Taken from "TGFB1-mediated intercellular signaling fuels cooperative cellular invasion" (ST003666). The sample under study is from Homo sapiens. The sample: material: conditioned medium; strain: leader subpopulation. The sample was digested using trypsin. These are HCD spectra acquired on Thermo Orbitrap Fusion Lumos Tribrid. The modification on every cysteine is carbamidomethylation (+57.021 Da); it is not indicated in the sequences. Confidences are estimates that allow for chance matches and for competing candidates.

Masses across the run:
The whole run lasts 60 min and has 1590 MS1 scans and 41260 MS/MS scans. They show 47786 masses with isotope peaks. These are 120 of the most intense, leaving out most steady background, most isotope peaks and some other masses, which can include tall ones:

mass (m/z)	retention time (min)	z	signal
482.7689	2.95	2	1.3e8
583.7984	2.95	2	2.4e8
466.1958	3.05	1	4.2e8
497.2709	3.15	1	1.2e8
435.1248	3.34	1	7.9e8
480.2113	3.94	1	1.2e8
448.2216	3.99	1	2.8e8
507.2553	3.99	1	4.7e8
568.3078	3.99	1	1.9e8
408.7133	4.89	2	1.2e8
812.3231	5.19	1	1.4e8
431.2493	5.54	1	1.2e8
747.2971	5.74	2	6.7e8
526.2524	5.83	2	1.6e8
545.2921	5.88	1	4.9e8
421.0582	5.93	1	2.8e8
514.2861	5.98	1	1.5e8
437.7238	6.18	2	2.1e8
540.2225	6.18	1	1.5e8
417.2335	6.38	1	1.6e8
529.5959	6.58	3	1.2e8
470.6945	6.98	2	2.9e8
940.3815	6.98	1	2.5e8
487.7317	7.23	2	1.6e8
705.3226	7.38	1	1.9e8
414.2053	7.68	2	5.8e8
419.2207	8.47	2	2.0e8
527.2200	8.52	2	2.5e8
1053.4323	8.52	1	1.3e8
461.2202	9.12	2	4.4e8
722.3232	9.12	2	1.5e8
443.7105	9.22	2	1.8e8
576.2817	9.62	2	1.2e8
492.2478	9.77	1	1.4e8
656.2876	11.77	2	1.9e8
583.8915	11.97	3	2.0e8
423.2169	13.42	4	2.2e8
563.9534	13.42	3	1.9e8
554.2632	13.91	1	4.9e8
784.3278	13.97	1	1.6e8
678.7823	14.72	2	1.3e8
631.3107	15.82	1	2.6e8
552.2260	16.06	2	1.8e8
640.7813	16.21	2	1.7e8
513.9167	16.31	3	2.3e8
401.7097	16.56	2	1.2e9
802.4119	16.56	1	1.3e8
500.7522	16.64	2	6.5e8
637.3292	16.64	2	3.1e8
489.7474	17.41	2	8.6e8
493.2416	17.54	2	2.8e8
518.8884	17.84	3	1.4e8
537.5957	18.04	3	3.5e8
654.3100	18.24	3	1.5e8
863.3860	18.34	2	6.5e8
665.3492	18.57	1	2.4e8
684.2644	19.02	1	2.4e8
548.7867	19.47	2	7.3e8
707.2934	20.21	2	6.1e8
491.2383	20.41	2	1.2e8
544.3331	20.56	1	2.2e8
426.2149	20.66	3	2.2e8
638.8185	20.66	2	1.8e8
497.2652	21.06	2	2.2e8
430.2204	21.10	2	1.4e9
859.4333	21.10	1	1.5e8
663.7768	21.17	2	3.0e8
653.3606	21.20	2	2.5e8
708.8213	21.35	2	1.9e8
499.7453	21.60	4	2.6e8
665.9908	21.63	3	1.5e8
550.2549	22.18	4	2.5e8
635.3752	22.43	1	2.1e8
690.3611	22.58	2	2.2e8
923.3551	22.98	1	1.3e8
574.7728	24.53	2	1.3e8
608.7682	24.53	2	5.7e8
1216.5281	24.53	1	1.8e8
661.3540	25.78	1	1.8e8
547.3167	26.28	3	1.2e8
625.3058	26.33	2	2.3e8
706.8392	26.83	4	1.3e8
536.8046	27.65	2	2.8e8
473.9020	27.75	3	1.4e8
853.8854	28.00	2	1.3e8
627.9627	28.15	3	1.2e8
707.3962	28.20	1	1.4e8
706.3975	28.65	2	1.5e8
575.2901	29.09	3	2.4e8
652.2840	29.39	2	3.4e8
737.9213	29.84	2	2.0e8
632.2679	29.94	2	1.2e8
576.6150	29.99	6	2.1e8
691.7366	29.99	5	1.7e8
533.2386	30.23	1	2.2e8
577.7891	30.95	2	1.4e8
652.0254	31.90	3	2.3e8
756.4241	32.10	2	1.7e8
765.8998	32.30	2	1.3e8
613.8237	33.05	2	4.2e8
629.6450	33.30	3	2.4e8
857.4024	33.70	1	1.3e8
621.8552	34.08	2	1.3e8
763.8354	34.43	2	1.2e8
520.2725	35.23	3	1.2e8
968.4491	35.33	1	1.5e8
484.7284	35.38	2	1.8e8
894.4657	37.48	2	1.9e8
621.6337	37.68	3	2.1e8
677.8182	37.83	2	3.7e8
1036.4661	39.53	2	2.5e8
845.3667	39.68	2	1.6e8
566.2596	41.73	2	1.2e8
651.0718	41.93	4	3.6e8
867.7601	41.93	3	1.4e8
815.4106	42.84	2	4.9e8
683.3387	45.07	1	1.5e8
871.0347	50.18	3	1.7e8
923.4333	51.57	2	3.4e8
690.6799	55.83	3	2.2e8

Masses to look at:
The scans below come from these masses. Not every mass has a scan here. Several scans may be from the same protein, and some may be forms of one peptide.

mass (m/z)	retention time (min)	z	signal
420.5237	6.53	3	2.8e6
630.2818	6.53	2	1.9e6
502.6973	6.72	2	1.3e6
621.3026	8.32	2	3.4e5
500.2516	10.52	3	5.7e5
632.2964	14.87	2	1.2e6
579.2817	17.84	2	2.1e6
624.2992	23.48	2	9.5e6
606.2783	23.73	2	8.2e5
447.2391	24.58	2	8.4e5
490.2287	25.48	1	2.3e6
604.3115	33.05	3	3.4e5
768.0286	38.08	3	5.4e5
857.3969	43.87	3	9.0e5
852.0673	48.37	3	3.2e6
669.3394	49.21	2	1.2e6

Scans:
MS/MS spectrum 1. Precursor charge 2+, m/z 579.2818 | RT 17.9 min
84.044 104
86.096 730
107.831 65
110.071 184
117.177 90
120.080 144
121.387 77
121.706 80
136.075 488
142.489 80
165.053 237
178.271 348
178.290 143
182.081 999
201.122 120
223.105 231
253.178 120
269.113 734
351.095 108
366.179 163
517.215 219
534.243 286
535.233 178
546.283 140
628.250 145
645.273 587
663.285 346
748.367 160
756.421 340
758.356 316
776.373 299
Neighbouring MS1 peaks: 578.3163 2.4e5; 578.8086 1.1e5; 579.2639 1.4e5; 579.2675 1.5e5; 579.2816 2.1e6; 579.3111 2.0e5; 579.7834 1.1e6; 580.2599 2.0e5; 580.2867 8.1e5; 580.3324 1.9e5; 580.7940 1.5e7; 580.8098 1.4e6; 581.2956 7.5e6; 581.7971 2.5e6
Peaks accounted for: y1+ +Y = 182.081, y2+ +S = 269.113, b5+ = 535.233, b6+ +Q = 663.285, b7+ +L = 776.373, b5-H2O+ = 517.215, b6-H2O+ = 645.273, b7-H2O+ = 758.356, internal IS = 201.122, Imm-E-H2O = 84.044, Imm-L/I = 86.096, Imm-H = 110.071, Imm-Y = 136.075
Match: EGPNHQLISY (firm, 99%)
From: Semaphorin-3C (SEMA3C, Q99985)

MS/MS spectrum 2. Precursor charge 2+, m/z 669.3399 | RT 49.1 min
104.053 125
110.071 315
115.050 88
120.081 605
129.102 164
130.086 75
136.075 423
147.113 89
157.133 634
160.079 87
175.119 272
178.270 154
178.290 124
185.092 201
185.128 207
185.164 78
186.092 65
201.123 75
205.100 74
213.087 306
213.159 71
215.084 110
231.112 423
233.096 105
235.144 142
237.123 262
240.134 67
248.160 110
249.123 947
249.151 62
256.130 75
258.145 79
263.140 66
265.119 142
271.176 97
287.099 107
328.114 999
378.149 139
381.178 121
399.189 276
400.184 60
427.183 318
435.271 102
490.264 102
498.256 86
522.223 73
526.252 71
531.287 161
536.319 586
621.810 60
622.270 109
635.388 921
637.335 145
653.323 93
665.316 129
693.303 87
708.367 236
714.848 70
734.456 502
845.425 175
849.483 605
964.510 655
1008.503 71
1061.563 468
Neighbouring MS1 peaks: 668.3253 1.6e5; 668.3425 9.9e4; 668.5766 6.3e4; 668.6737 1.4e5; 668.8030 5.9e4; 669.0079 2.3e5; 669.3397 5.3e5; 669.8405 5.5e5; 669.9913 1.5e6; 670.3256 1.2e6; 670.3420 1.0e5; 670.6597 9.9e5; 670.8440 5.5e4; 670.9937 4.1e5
Peaks accounted for: y1+ +R = 175.119, y3+ +FI = 435.271, y4+ +T = 536.319, y5+ +V = 635.388, y6+ +V = 734.456, y7+ +D = 849.483, y8+ +D = 964.510, y9+ +P = 1061.563, y9++ = 531.287, y2-NH3+ = 271.176, a2+ = 249.123, internal PD-CO = 185.092, internal VT = 201.123, internal PD = 213.087, internal PDD = 328.114, internal PDDV = 427.183, internal PDDVV = 526.252, Imm-F = 120.081
Match: EFPDDVVTFIR (firm, 99%)
From: Semaphorin-3C (SEMA3C, Q99985)

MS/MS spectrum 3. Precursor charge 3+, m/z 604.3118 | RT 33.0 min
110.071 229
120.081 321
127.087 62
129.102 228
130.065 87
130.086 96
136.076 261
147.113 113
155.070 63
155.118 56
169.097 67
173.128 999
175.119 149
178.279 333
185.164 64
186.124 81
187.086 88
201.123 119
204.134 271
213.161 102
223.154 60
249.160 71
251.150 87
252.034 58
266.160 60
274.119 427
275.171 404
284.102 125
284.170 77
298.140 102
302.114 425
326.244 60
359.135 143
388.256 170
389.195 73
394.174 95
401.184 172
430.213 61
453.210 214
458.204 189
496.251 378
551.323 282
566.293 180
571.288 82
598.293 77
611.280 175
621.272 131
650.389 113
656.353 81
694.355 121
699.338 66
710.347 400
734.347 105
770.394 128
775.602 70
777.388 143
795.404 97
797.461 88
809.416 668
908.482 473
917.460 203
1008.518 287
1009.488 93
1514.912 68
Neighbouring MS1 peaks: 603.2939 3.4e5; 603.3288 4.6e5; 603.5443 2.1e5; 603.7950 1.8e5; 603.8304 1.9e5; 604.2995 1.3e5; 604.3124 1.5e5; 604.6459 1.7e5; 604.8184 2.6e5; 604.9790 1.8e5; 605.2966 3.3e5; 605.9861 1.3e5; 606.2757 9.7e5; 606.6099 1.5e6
Peaks accounted for: y1+ +K = 147.113, y2+ +H = 284.170, y6+ = 656.353, y7+ +N = 770.394, y8+ +F = 917.460, b2+ +HL = 251.150, b4+ +SD = 453.210, b5+ +I = 566.293, b6+ +Q = 694.355, b7+ +T = 795.404, y1-H2O+ = 129.102, y1-NH3+ = 130.086, y2-H2O+ = 266.160, b7-H2O+ = 777.388, b7-H2O++ = 389.195, b11-NH3++ = 598.293, a2+ = 223.154, Imm-H = 110.071, Imm-F = 120.081
Match: HLSDIQTVFNGPFAHK (firm, 99%)
From: Semaphorin-3C (SEMA3C, Q99985)

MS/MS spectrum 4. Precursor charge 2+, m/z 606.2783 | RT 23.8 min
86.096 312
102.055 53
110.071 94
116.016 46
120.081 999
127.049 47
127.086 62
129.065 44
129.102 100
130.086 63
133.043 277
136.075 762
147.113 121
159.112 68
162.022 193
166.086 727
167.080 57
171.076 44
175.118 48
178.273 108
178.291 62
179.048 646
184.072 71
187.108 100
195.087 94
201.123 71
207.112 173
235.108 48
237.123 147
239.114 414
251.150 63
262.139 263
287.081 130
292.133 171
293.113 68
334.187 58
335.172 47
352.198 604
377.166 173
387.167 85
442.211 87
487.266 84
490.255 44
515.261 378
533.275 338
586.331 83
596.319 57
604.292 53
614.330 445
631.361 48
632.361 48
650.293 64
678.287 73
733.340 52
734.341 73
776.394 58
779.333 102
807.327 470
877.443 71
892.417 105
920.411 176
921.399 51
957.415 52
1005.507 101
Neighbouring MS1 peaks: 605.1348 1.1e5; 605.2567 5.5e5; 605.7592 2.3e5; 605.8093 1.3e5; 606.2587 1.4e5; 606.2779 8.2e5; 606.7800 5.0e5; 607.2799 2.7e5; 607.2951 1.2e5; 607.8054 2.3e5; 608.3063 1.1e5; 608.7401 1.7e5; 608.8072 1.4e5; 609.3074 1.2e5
Peaks accounted for: y1+ +F = 166.086, y2+ +A = 237.123, b2+ +TH = 239.114, b3+ +L = 352.198, b4+ +Y = 515.261, b5+ +V = 614.330, b3-H2O+ = 334.187, b5-H2O+ = 596.319, b9-H2O+ = 957.415, a4+ = 487.266, a5+ = 586.331, internal GA = 129.065, internal HL = 251.150, Imm-L/I = 86.096, Imm-H = 110.071, Imm-F = 120.081, Imm-C(cam) = 133.043, Imm-Y = 136.075
Match: THLYVCGSGAF (firm, 99%)
From: Semaphorin-3C (SEMA3C, Q99985)

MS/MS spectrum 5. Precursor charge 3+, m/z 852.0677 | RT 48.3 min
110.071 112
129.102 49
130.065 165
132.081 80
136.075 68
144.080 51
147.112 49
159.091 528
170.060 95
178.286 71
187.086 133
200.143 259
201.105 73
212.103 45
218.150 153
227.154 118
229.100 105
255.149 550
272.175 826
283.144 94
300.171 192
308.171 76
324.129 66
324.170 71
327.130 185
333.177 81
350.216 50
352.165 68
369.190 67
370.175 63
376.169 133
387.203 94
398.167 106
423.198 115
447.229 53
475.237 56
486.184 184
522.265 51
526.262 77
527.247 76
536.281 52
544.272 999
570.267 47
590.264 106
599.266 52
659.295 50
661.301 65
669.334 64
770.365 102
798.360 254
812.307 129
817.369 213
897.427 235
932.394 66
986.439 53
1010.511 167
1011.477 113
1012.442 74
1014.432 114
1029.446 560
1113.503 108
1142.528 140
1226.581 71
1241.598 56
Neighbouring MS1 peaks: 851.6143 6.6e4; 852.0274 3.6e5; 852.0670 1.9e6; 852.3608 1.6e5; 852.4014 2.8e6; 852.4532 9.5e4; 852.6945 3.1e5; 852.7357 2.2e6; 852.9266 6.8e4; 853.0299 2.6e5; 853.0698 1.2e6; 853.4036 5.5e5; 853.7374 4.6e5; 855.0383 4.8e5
Peaks accounted for: y1+ +K = 147.112, y2+ +A = 218.150, y3+ +D = 333.177, y5+ +PN = 544.272, y6+ +D = 659.295, y8+ +GT = 817.369, y9+ +D = 932.394, y10+ +P = 1029.446, y11+ +I = 1142.528, y12+ +V = 1241.598, b2+ +WL = 300.171, b3+ +S = 387.203, y1-H2O+ = 129.102, y5-H2O+ = 526.262, y5-NH3+ = 527.247, y17-NH3++ = 897.427, b3-H2O+ = 369.190, a2+ = 272.175, internal PM-CO = 201.105, internal PN = 212.103, internal PM = 229.100, internal AHV = 308.171, internal DAH = 324.129, internal DPN = 327.130, internal HVI = 350.216, internal PMF = 376.169, internal PNDA = 398.167, internal VDAH = 423.198, internal PMFV = 475.237, internal PDGTD = 486.184, internal PMFVD = 590.264, internal PMFVDA = 661.301, Imm-H = 110.071, Imm-W = 159.091
Match: WLSEPMFVDAHVIPDGTDPNDAK (firm, 99%)
From: Semaphorin-3C (SEMA3C, Q99985)

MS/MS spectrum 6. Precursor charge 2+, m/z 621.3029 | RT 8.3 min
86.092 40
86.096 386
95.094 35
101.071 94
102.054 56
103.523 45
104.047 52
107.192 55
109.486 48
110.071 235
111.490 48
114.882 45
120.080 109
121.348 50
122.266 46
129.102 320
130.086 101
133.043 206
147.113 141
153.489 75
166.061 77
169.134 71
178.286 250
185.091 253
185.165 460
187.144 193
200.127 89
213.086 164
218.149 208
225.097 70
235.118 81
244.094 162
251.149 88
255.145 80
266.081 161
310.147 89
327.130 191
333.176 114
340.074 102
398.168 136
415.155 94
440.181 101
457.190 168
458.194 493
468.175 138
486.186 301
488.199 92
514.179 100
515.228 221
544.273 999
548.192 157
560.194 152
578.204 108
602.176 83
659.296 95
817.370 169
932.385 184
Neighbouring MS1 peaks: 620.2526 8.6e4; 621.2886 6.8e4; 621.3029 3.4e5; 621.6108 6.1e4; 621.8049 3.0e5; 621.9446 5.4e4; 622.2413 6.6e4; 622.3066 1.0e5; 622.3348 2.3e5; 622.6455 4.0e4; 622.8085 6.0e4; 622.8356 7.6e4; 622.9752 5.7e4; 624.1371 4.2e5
Relative to scan 5, this peptide measures about 1312.59 Da lighter. Recurring here: that scan's y1+, y2+, y3+, y5+, y6+, y8+ and y9+.
Peaks accounted for: y1+ +K = 147.113, y2+ +A = 218.149, y3+ +D = 333.176, y5+ +PN = 544.273, y6+ +D = 659.296, y8+ +GT = 817.370, y9+ +D = 932.385, y10++ +P = 515.228, y1-H2O+ = 129.102, y1-NH3+ = 130.086, y9-NH3++ = 458.194, a2+ = 185.165, internal PD-CO = 185.091, internal PD = 213.086, internal DPN = 327.130, internal PNDA = 398.168, internal PDGTD = 486.186, Imm-L/I = 86.096
Match: VIPDGTDPNDAK (firm, 99%)
From: Semaphorin-3C (SEMA3C, Q99985)

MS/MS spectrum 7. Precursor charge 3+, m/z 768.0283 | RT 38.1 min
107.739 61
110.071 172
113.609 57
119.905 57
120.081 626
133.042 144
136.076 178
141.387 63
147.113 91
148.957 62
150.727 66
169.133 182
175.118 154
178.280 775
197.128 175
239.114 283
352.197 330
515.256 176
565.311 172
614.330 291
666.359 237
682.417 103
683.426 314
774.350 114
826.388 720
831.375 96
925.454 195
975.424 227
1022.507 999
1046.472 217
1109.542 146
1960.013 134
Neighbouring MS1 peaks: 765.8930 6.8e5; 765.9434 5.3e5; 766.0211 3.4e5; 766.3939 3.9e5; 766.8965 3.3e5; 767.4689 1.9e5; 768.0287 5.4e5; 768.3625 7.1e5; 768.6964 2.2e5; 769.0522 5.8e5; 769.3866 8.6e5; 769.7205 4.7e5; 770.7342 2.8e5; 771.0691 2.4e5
Relative to scan 4, this peptide measures about 1090.52 Da heavier. Shared peaks include that scan's b2+, b3+, b4+ and b5+.
Peaks accounted for: y1+ +R = 175.118, y4+ +YLN = 565.311, y5+ +T = 666.359, y6+ +C = 826.388, y7+ +V = 925.454, y8+ +P = 1022.507, y9+ +S = 1109.542, b2+ +TH = 239.114, b3+ +L = 352.197, b4+ +Y = 515.256, b5+ +V = 614.330, b6+ +C = 774.350, b7+ +G = 831.375, b9+ +SG = 975.424, b10+ +A = 1046.472, internal PV-CO = 169.133, internal PV = 197.128, Imm-H = 110.071, Imm-F = 120.081, Imm-C(cam) = 133.042, Imm-Y = 136.076
Match: THLYVCGSGAFSPVCTYLNR (firm, 99%)
From: Semaphorin-3C (SEMA3C, Q99985)

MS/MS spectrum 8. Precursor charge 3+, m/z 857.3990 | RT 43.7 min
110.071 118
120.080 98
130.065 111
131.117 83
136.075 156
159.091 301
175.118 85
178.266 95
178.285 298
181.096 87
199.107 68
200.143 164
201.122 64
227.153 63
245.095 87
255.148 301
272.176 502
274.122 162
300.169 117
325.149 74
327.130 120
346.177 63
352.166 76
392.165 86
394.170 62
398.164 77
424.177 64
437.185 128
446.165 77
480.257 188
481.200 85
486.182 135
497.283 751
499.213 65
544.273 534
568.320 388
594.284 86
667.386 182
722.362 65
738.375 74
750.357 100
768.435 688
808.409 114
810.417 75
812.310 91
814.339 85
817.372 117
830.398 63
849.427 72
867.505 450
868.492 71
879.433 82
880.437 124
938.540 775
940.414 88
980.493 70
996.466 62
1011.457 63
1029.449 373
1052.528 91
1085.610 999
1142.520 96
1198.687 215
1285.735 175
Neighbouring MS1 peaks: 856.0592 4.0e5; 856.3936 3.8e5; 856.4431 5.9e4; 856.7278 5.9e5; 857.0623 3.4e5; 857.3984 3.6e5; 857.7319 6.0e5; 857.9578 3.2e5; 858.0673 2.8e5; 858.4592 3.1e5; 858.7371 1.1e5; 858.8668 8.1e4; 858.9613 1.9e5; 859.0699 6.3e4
Compared with scan 5, this peptide measures about 15.99 Da heavier. The peaks in common include scan 5's b2+, y5+, y8+, y10+ and y11+.
Peaks accounted for: y5+ = 544.273, y8+ +GTD = 817.372, y10+ +PD = 1029.449, y11+ +I = 1142.520, b2+ +WL = 300.169, y2-NH3+ = 201.122, y10-H2O+ = 1011.457, a2+ = 272.176, internal DPN = 327.130, internal PM[Oxidation]F = 392.165, internal PNDA = 398.164, internal PDGTD = 486.182, Imm-H = 110.071, Imm-F = 120.080, Imm-W = 159.091
Match: WLSEPM[Oxidation]FVDAHVIPDGTDPNDAK (tentative, 60%); none of these (tentative, 40%)
From: Semaphorin-3C (SEMA3C, Q99985), if the peptide is right
Probably mixed in: SSGPTSLFAVTVAPPGAR (2+), giving y1+ = 175.118, y5+ = 497.283, y6+ = 568.320, y7+ = 667.386, y8+ = 768.435, y9+ = 867.505, y10+ = 938.540, y11+ = 1085.610, y12+ = 1198.687

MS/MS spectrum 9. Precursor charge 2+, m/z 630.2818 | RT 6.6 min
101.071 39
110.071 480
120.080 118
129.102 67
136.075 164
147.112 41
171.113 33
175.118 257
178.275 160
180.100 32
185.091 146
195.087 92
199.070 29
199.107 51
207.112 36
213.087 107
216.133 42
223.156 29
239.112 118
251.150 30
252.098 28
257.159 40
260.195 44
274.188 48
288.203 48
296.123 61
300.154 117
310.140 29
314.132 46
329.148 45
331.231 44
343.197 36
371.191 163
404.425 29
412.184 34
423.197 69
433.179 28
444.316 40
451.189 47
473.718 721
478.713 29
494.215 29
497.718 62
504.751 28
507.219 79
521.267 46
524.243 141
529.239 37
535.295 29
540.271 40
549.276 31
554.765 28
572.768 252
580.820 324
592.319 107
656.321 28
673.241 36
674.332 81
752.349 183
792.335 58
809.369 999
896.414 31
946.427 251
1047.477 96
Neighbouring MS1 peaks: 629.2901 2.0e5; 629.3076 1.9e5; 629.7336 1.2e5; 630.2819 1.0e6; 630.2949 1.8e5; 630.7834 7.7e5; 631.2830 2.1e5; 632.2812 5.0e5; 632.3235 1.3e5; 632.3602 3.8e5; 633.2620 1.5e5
Peaks accounted for: y1+ +R = 175.118, y2+ +V = 274.188, y4+ +NF = 535.295, y5+ +G = 592.319, y6+ +C = 752.349, y7+ +G = 809.369, y8+ +H = 946.427, y8++ = 473.718, y9+ +T = 1047.477, y9++ = 524.243, y10++ +P = 572.768, b2+ +DP = 213.087, b3+ +T = 314.132, b4+ +H = 451.189, y2-NH3+ = 257.159, y7-NH3+ = 792.335, b3-H2O+ = 296.123, b4-H2O+ = 433.179, a2+ = 185.091, a4+ = 423.197, internal PT-CO = 171.113, internal HG = 195.087, internal PT = 199.107, internal TH = 239.112, Imm-H = 110.071, Imm-F = 120.080
Match: DPTHGCGNFVR (firm, 99%)
From: Semaphorin-3C (SEMA3C, Q99985)

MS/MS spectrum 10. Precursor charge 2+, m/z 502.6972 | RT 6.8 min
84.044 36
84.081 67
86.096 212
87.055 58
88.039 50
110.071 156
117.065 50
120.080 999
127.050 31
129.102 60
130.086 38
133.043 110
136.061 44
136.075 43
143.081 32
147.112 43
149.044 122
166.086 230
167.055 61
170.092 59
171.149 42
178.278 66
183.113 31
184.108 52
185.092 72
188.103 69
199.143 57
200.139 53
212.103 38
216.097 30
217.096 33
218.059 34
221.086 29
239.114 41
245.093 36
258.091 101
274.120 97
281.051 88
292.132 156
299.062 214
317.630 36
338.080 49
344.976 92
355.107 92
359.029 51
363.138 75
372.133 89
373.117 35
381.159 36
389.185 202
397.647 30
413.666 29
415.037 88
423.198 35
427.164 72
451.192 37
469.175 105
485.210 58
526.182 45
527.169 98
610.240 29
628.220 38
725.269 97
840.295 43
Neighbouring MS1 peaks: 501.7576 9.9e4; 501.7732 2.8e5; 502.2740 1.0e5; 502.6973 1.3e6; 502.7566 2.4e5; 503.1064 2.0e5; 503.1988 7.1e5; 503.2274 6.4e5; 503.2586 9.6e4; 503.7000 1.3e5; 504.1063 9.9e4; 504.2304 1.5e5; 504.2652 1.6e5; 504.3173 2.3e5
Peaks accounted for: none
Match: none found

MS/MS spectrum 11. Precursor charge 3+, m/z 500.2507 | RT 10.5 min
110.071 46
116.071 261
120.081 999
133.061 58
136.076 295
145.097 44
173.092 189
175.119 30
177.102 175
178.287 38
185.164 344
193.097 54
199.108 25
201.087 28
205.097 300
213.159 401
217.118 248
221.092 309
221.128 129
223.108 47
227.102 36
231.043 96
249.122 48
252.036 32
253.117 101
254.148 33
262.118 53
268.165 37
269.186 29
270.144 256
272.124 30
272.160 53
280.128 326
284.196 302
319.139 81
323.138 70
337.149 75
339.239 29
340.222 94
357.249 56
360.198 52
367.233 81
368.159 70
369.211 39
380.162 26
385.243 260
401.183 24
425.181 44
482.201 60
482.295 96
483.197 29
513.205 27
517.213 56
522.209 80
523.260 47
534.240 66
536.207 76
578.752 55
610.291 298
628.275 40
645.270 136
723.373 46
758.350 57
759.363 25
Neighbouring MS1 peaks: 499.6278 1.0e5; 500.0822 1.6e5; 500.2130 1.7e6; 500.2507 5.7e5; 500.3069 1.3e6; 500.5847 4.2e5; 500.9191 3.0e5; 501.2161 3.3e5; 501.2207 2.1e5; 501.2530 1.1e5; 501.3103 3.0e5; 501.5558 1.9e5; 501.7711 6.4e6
Peaks accounted for: y1+ +R = 175.119, y3+ +QG = 360.198, y4+ +Y = 523.260, y5+ +S = 610.291, y6+ +I = 723.373, b5-H2O+ = 517.213, b6-H2O+ = 645.270, b6-H2O++ = 323.138, b7-H2O+ = 758.350, Imm-H = 110.071, Imm-Y = 136.076
Match: EGPNHQLISYQGR (good, 90%)
From: Semaphorin-3C (SEMA3C, Q99985)

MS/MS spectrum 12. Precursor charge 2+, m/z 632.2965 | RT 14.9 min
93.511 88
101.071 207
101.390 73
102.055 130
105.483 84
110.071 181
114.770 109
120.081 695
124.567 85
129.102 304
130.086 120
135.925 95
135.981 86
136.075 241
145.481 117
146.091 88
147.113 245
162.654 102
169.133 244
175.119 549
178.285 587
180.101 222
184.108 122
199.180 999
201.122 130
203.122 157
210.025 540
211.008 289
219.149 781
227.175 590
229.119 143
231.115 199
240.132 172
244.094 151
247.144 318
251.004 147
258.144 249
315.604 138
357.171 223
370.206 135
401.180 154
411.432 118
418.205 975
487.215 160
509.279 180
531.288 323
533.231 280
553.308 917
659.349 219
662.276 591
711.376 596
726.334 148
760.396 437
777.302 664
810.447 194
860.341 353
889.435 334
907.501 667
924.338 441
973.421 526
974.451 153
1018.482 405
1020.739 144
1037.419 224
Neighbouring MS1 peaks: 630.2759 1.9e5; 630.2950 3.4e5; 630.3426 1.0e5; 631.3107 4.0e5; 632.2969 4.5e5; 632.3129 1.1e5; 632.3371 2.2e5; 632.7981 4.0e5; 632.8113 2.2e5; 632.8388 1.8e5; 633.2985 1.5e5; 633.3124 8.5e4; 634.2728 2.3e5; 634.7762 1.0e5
Peaks accounted for: y1+ +R = 175.119, y3+ +QD = 418.205, y4+ +D = 533.231, y5+ +E = 662.276, y6+ +D = 777.302, y7+ +M[Oxidation] = 924.338, y8+ +L = 1037.419, b2+ +IL = 227.175, b8+ = 974.451, y3-NH3+ = 401.180, y7-CH4SO+ = 860.341, y8-CH4SO+ = 973.421, a2+ = 199.180, Imm-Q = 101.071, Imm-E = 102.055
Match: ILLM[Oxidation]DEDQDR (firm, 99%)
From: Semaphorin-3C (SEMA3C, Q99985)

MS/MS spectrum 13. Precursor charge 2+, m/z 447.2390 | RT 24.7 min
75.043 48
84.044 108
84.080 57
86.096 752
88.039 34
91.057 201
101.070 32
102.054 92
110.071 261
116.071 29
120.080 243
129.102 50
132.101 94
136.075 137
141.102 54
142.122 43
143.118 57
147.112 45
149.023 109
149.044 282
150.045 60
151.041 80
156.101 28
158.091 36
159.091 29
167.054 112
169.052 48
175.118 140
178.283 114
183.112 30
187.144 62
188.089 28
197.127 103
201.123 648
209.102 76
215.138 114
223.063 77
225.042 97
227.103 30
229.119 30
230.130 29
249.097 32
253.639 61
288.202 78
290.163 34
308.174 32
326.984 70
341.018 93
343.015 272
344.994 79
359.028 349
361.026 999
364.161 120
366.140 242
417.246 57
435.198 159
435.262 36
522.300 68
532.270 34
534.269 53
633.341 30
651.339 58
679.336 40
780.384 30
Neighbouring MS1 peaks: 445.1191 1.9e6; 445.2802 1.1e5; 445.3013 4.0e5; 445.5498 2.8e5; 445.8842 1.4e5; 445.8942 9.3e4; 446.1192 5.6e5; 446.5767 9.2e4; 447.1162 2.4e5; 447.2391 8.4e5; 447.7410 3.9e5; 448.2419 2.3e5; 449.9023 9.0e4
Peaks accounted for: y1+ +R = 175.118, y2+ +L = 288.202, y3+ +E = 417.246, y4+ +D = 532.270, y5+ +F = 679.336, y6+ +T = 780.384, b2+ +LT = 215.138, y1-NH3+ = 158.091, b2-H2O+ = 197.127, a2+ = 187.144, Imm-E-H2O = 84.044, Imm-L/I = 86.096, Imm-D = 88.039, Imm-E = 102.054, Imm-F = 120.080
Match: LTFDELR (good, 90%)
From: Semaphorin-3C (SEMA3C, Q99985)

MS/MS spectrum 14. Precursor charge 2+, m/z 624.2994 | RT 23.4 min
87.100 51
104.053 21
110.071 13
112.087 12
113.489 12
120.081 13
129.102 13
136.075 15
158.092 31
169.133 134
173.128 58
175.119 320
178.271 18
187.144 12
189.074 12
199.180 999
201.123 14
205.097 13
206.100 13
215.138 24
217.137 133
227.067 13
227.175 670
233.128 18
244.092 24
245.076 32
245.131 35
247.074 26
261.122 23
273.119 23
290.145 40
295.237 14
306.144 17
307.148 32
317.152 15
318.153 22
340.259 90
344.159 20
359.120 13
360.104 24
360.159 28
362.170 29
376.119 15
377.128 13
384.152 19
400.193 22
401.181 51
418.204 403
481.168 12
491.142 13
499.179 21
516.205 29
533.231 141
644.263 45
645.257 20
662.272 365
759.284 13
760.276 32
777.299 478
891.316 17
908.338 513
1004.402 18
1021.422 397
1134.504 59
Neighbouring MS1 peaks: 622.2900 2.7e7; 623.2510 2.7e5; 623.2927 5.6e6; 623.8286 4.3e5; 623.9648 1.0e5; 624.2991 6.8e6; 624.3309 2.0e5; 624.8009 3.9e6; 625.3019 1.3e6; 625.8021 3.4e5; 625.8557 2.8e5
Against scan 12, the neutral mass is about 15.99 Da lighter. The peaks in common include scan 12's b2+, y1+, y3+, y4+, y5+ and y6+. Moved by the same mass: that scan's y7+ to 908.338, y8+ to 1021.422.
Peaks accounted for: y1+ +R = 175.119, y2+ +D = 290.145, y3+ +Q = 418.204, y4+ +D = 533.231, y5+ +E = 662.272, y6+ +D = 777.299, y7+ +M = 908.338, y8+ +L = 1021.422, y9+ +L = 1134.504, b2+ +IL = 227.175, b3+ +L = 340.259, y1-NH3+ = 158.092, y2-NH3+ = 273.119, y3-H2O+ = 400.193, y3-NH3+ = 401.181, y4-NH3+ = 516.205, y5-H2O+ = 644.263, y6-H2O+ = 759.284, y6-NH3+ = 760.276, y7-NH3+ = 891.316, y8-NH3+ = 1004.402, a2+ = 199.180, internal LM-CO = 217.137, internal DE-H2O = 227.067, internal DQ = 244.092, internal DE = 245.076, internal LM = 245.131, internal MD = 247.074, internal DQD = 359.120, internal DED = 360.104, internal LMD = 360.159, internal MDE = 376.119, internal MDED = 491.142, Imm-M = 104.053, Imm-R-NH3 = 112.087
Match: ILLMDEDQDR (firm, 99%)
From: Semaphorin-3C (SEMA3C, Q99985)

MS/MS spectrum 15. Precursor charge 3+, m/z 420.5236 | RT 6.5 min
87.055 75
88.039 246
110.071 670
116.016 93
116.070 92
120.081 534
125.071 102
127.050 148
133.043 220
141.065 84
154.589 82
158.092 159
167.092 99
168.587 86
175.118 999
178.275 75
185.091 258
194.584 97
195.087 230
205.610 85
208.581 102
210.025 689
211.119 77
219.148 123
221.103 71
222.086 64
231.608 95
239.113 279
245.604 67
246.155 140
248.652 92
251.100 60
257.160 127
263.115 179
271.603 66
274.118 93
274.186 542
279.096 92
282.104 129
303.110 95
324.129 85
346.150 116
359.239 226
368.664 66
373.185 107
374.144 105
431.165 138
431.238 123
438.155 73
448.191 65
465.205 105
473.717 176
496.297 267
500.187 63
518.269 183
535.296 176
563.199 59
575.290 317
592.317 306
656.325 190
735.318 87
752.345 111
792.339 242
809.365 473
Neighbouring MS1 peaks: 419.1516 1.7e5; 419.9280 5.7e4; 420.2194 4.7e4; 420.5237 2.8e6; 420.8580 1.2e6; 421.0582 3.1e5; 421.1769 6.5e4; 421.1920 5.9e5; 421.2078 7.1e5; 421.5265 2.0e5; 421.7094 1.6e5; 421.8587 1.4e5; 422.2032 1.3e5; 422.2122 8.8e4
The same neutral mass as scan 9, in a different charge state and at about the same time. Shared peaks include scan 9's y1+, y2+, y4+, y5+, y6+, y7+ and y8++.
Peaks accounted for: y1+ +R = 175.118, y2+ +V = 274.186, y4+ +NF = 535.296, y5+ +G = 592.317, y6+ +C = 752.345, y7+ +G = 809.365, y8++ +H = 473.717, y1-NH3+ = 158.092, y2-NH3+ = 257.160, y4-NH3+ = 518.269, y5-NH3+ = 575.290, y6-NH3+ = 735.318, y7-NH3+ = 792.339, y8-NH3++ = 465.205, b5-H2O++ = 245.604, a1+ = 88.039, a2+ = 185.091, internal HG-CO = 167.092, internal HG = 195.087, internal TH-CO = 211.119, internal TH-H2O = 221.103, internal TH = 239.113, Imm-N = 87.055, Imm-H = 110.071, Imm-F = 120.081, Imm-C(cam) = 133.043
Match: DPTHGCGNFVR (firm, 99%)
From: Semaphorin-3C (SEMA3C, Q99985)

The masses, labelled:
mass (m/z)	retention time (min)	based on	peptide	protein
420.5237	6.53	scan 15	DPTHGCGNFVR	SEMA3C
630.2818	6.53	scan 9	DPTHGCGNFVR	SEMA3C
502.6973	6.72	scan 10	no label	-
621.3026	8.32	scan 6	VIPDGTDPNDAK	SEMA3C
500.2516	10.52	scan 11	EGPNHQLISYQGR	SEMA3C
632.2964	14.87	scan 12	ILLM[Oxidation]DEDQDR	SEMA3C
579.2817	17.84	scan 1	EGPNHQLISY	SEMA3C
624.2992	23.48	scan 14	ILLMDEDQDR	SEMA3C
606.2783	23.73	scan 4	THLYVCGSGAF	SEMA3C
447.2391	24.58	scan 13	LTFDELR	SEMA3C
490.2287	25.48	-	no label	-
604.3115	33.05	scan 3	HLSDIQTVFNGPFAHK	SEMA3C
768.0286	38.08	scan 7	THLYVCGSGAFSPVCTYLNR	SEMA3C
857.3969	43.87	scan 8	WLSEPM[Oxidation]FVDAHVIPDGTDPNDAK (uncertain)	SEMA3C, if the peptide is right
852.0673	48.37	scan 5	WLSEPMFVDAHVIPDGTDPNDAK	SEMA3C
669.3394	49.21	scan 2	EFPDDVVTFIR	SEMA3C

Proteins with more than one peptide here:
- Scans 1, 2, 3, 4, 5, 6, 7, 9, 11, 12, 13, 14 and 15: 11 peptides of Semaphorin-3C (SEMA3C, Q99985). These scans cover residues 31-37, 56-65, 107-117, 125-144, 217-239, 341-369 and 392-402 of its 751 residues. Scan 8 may belong here too.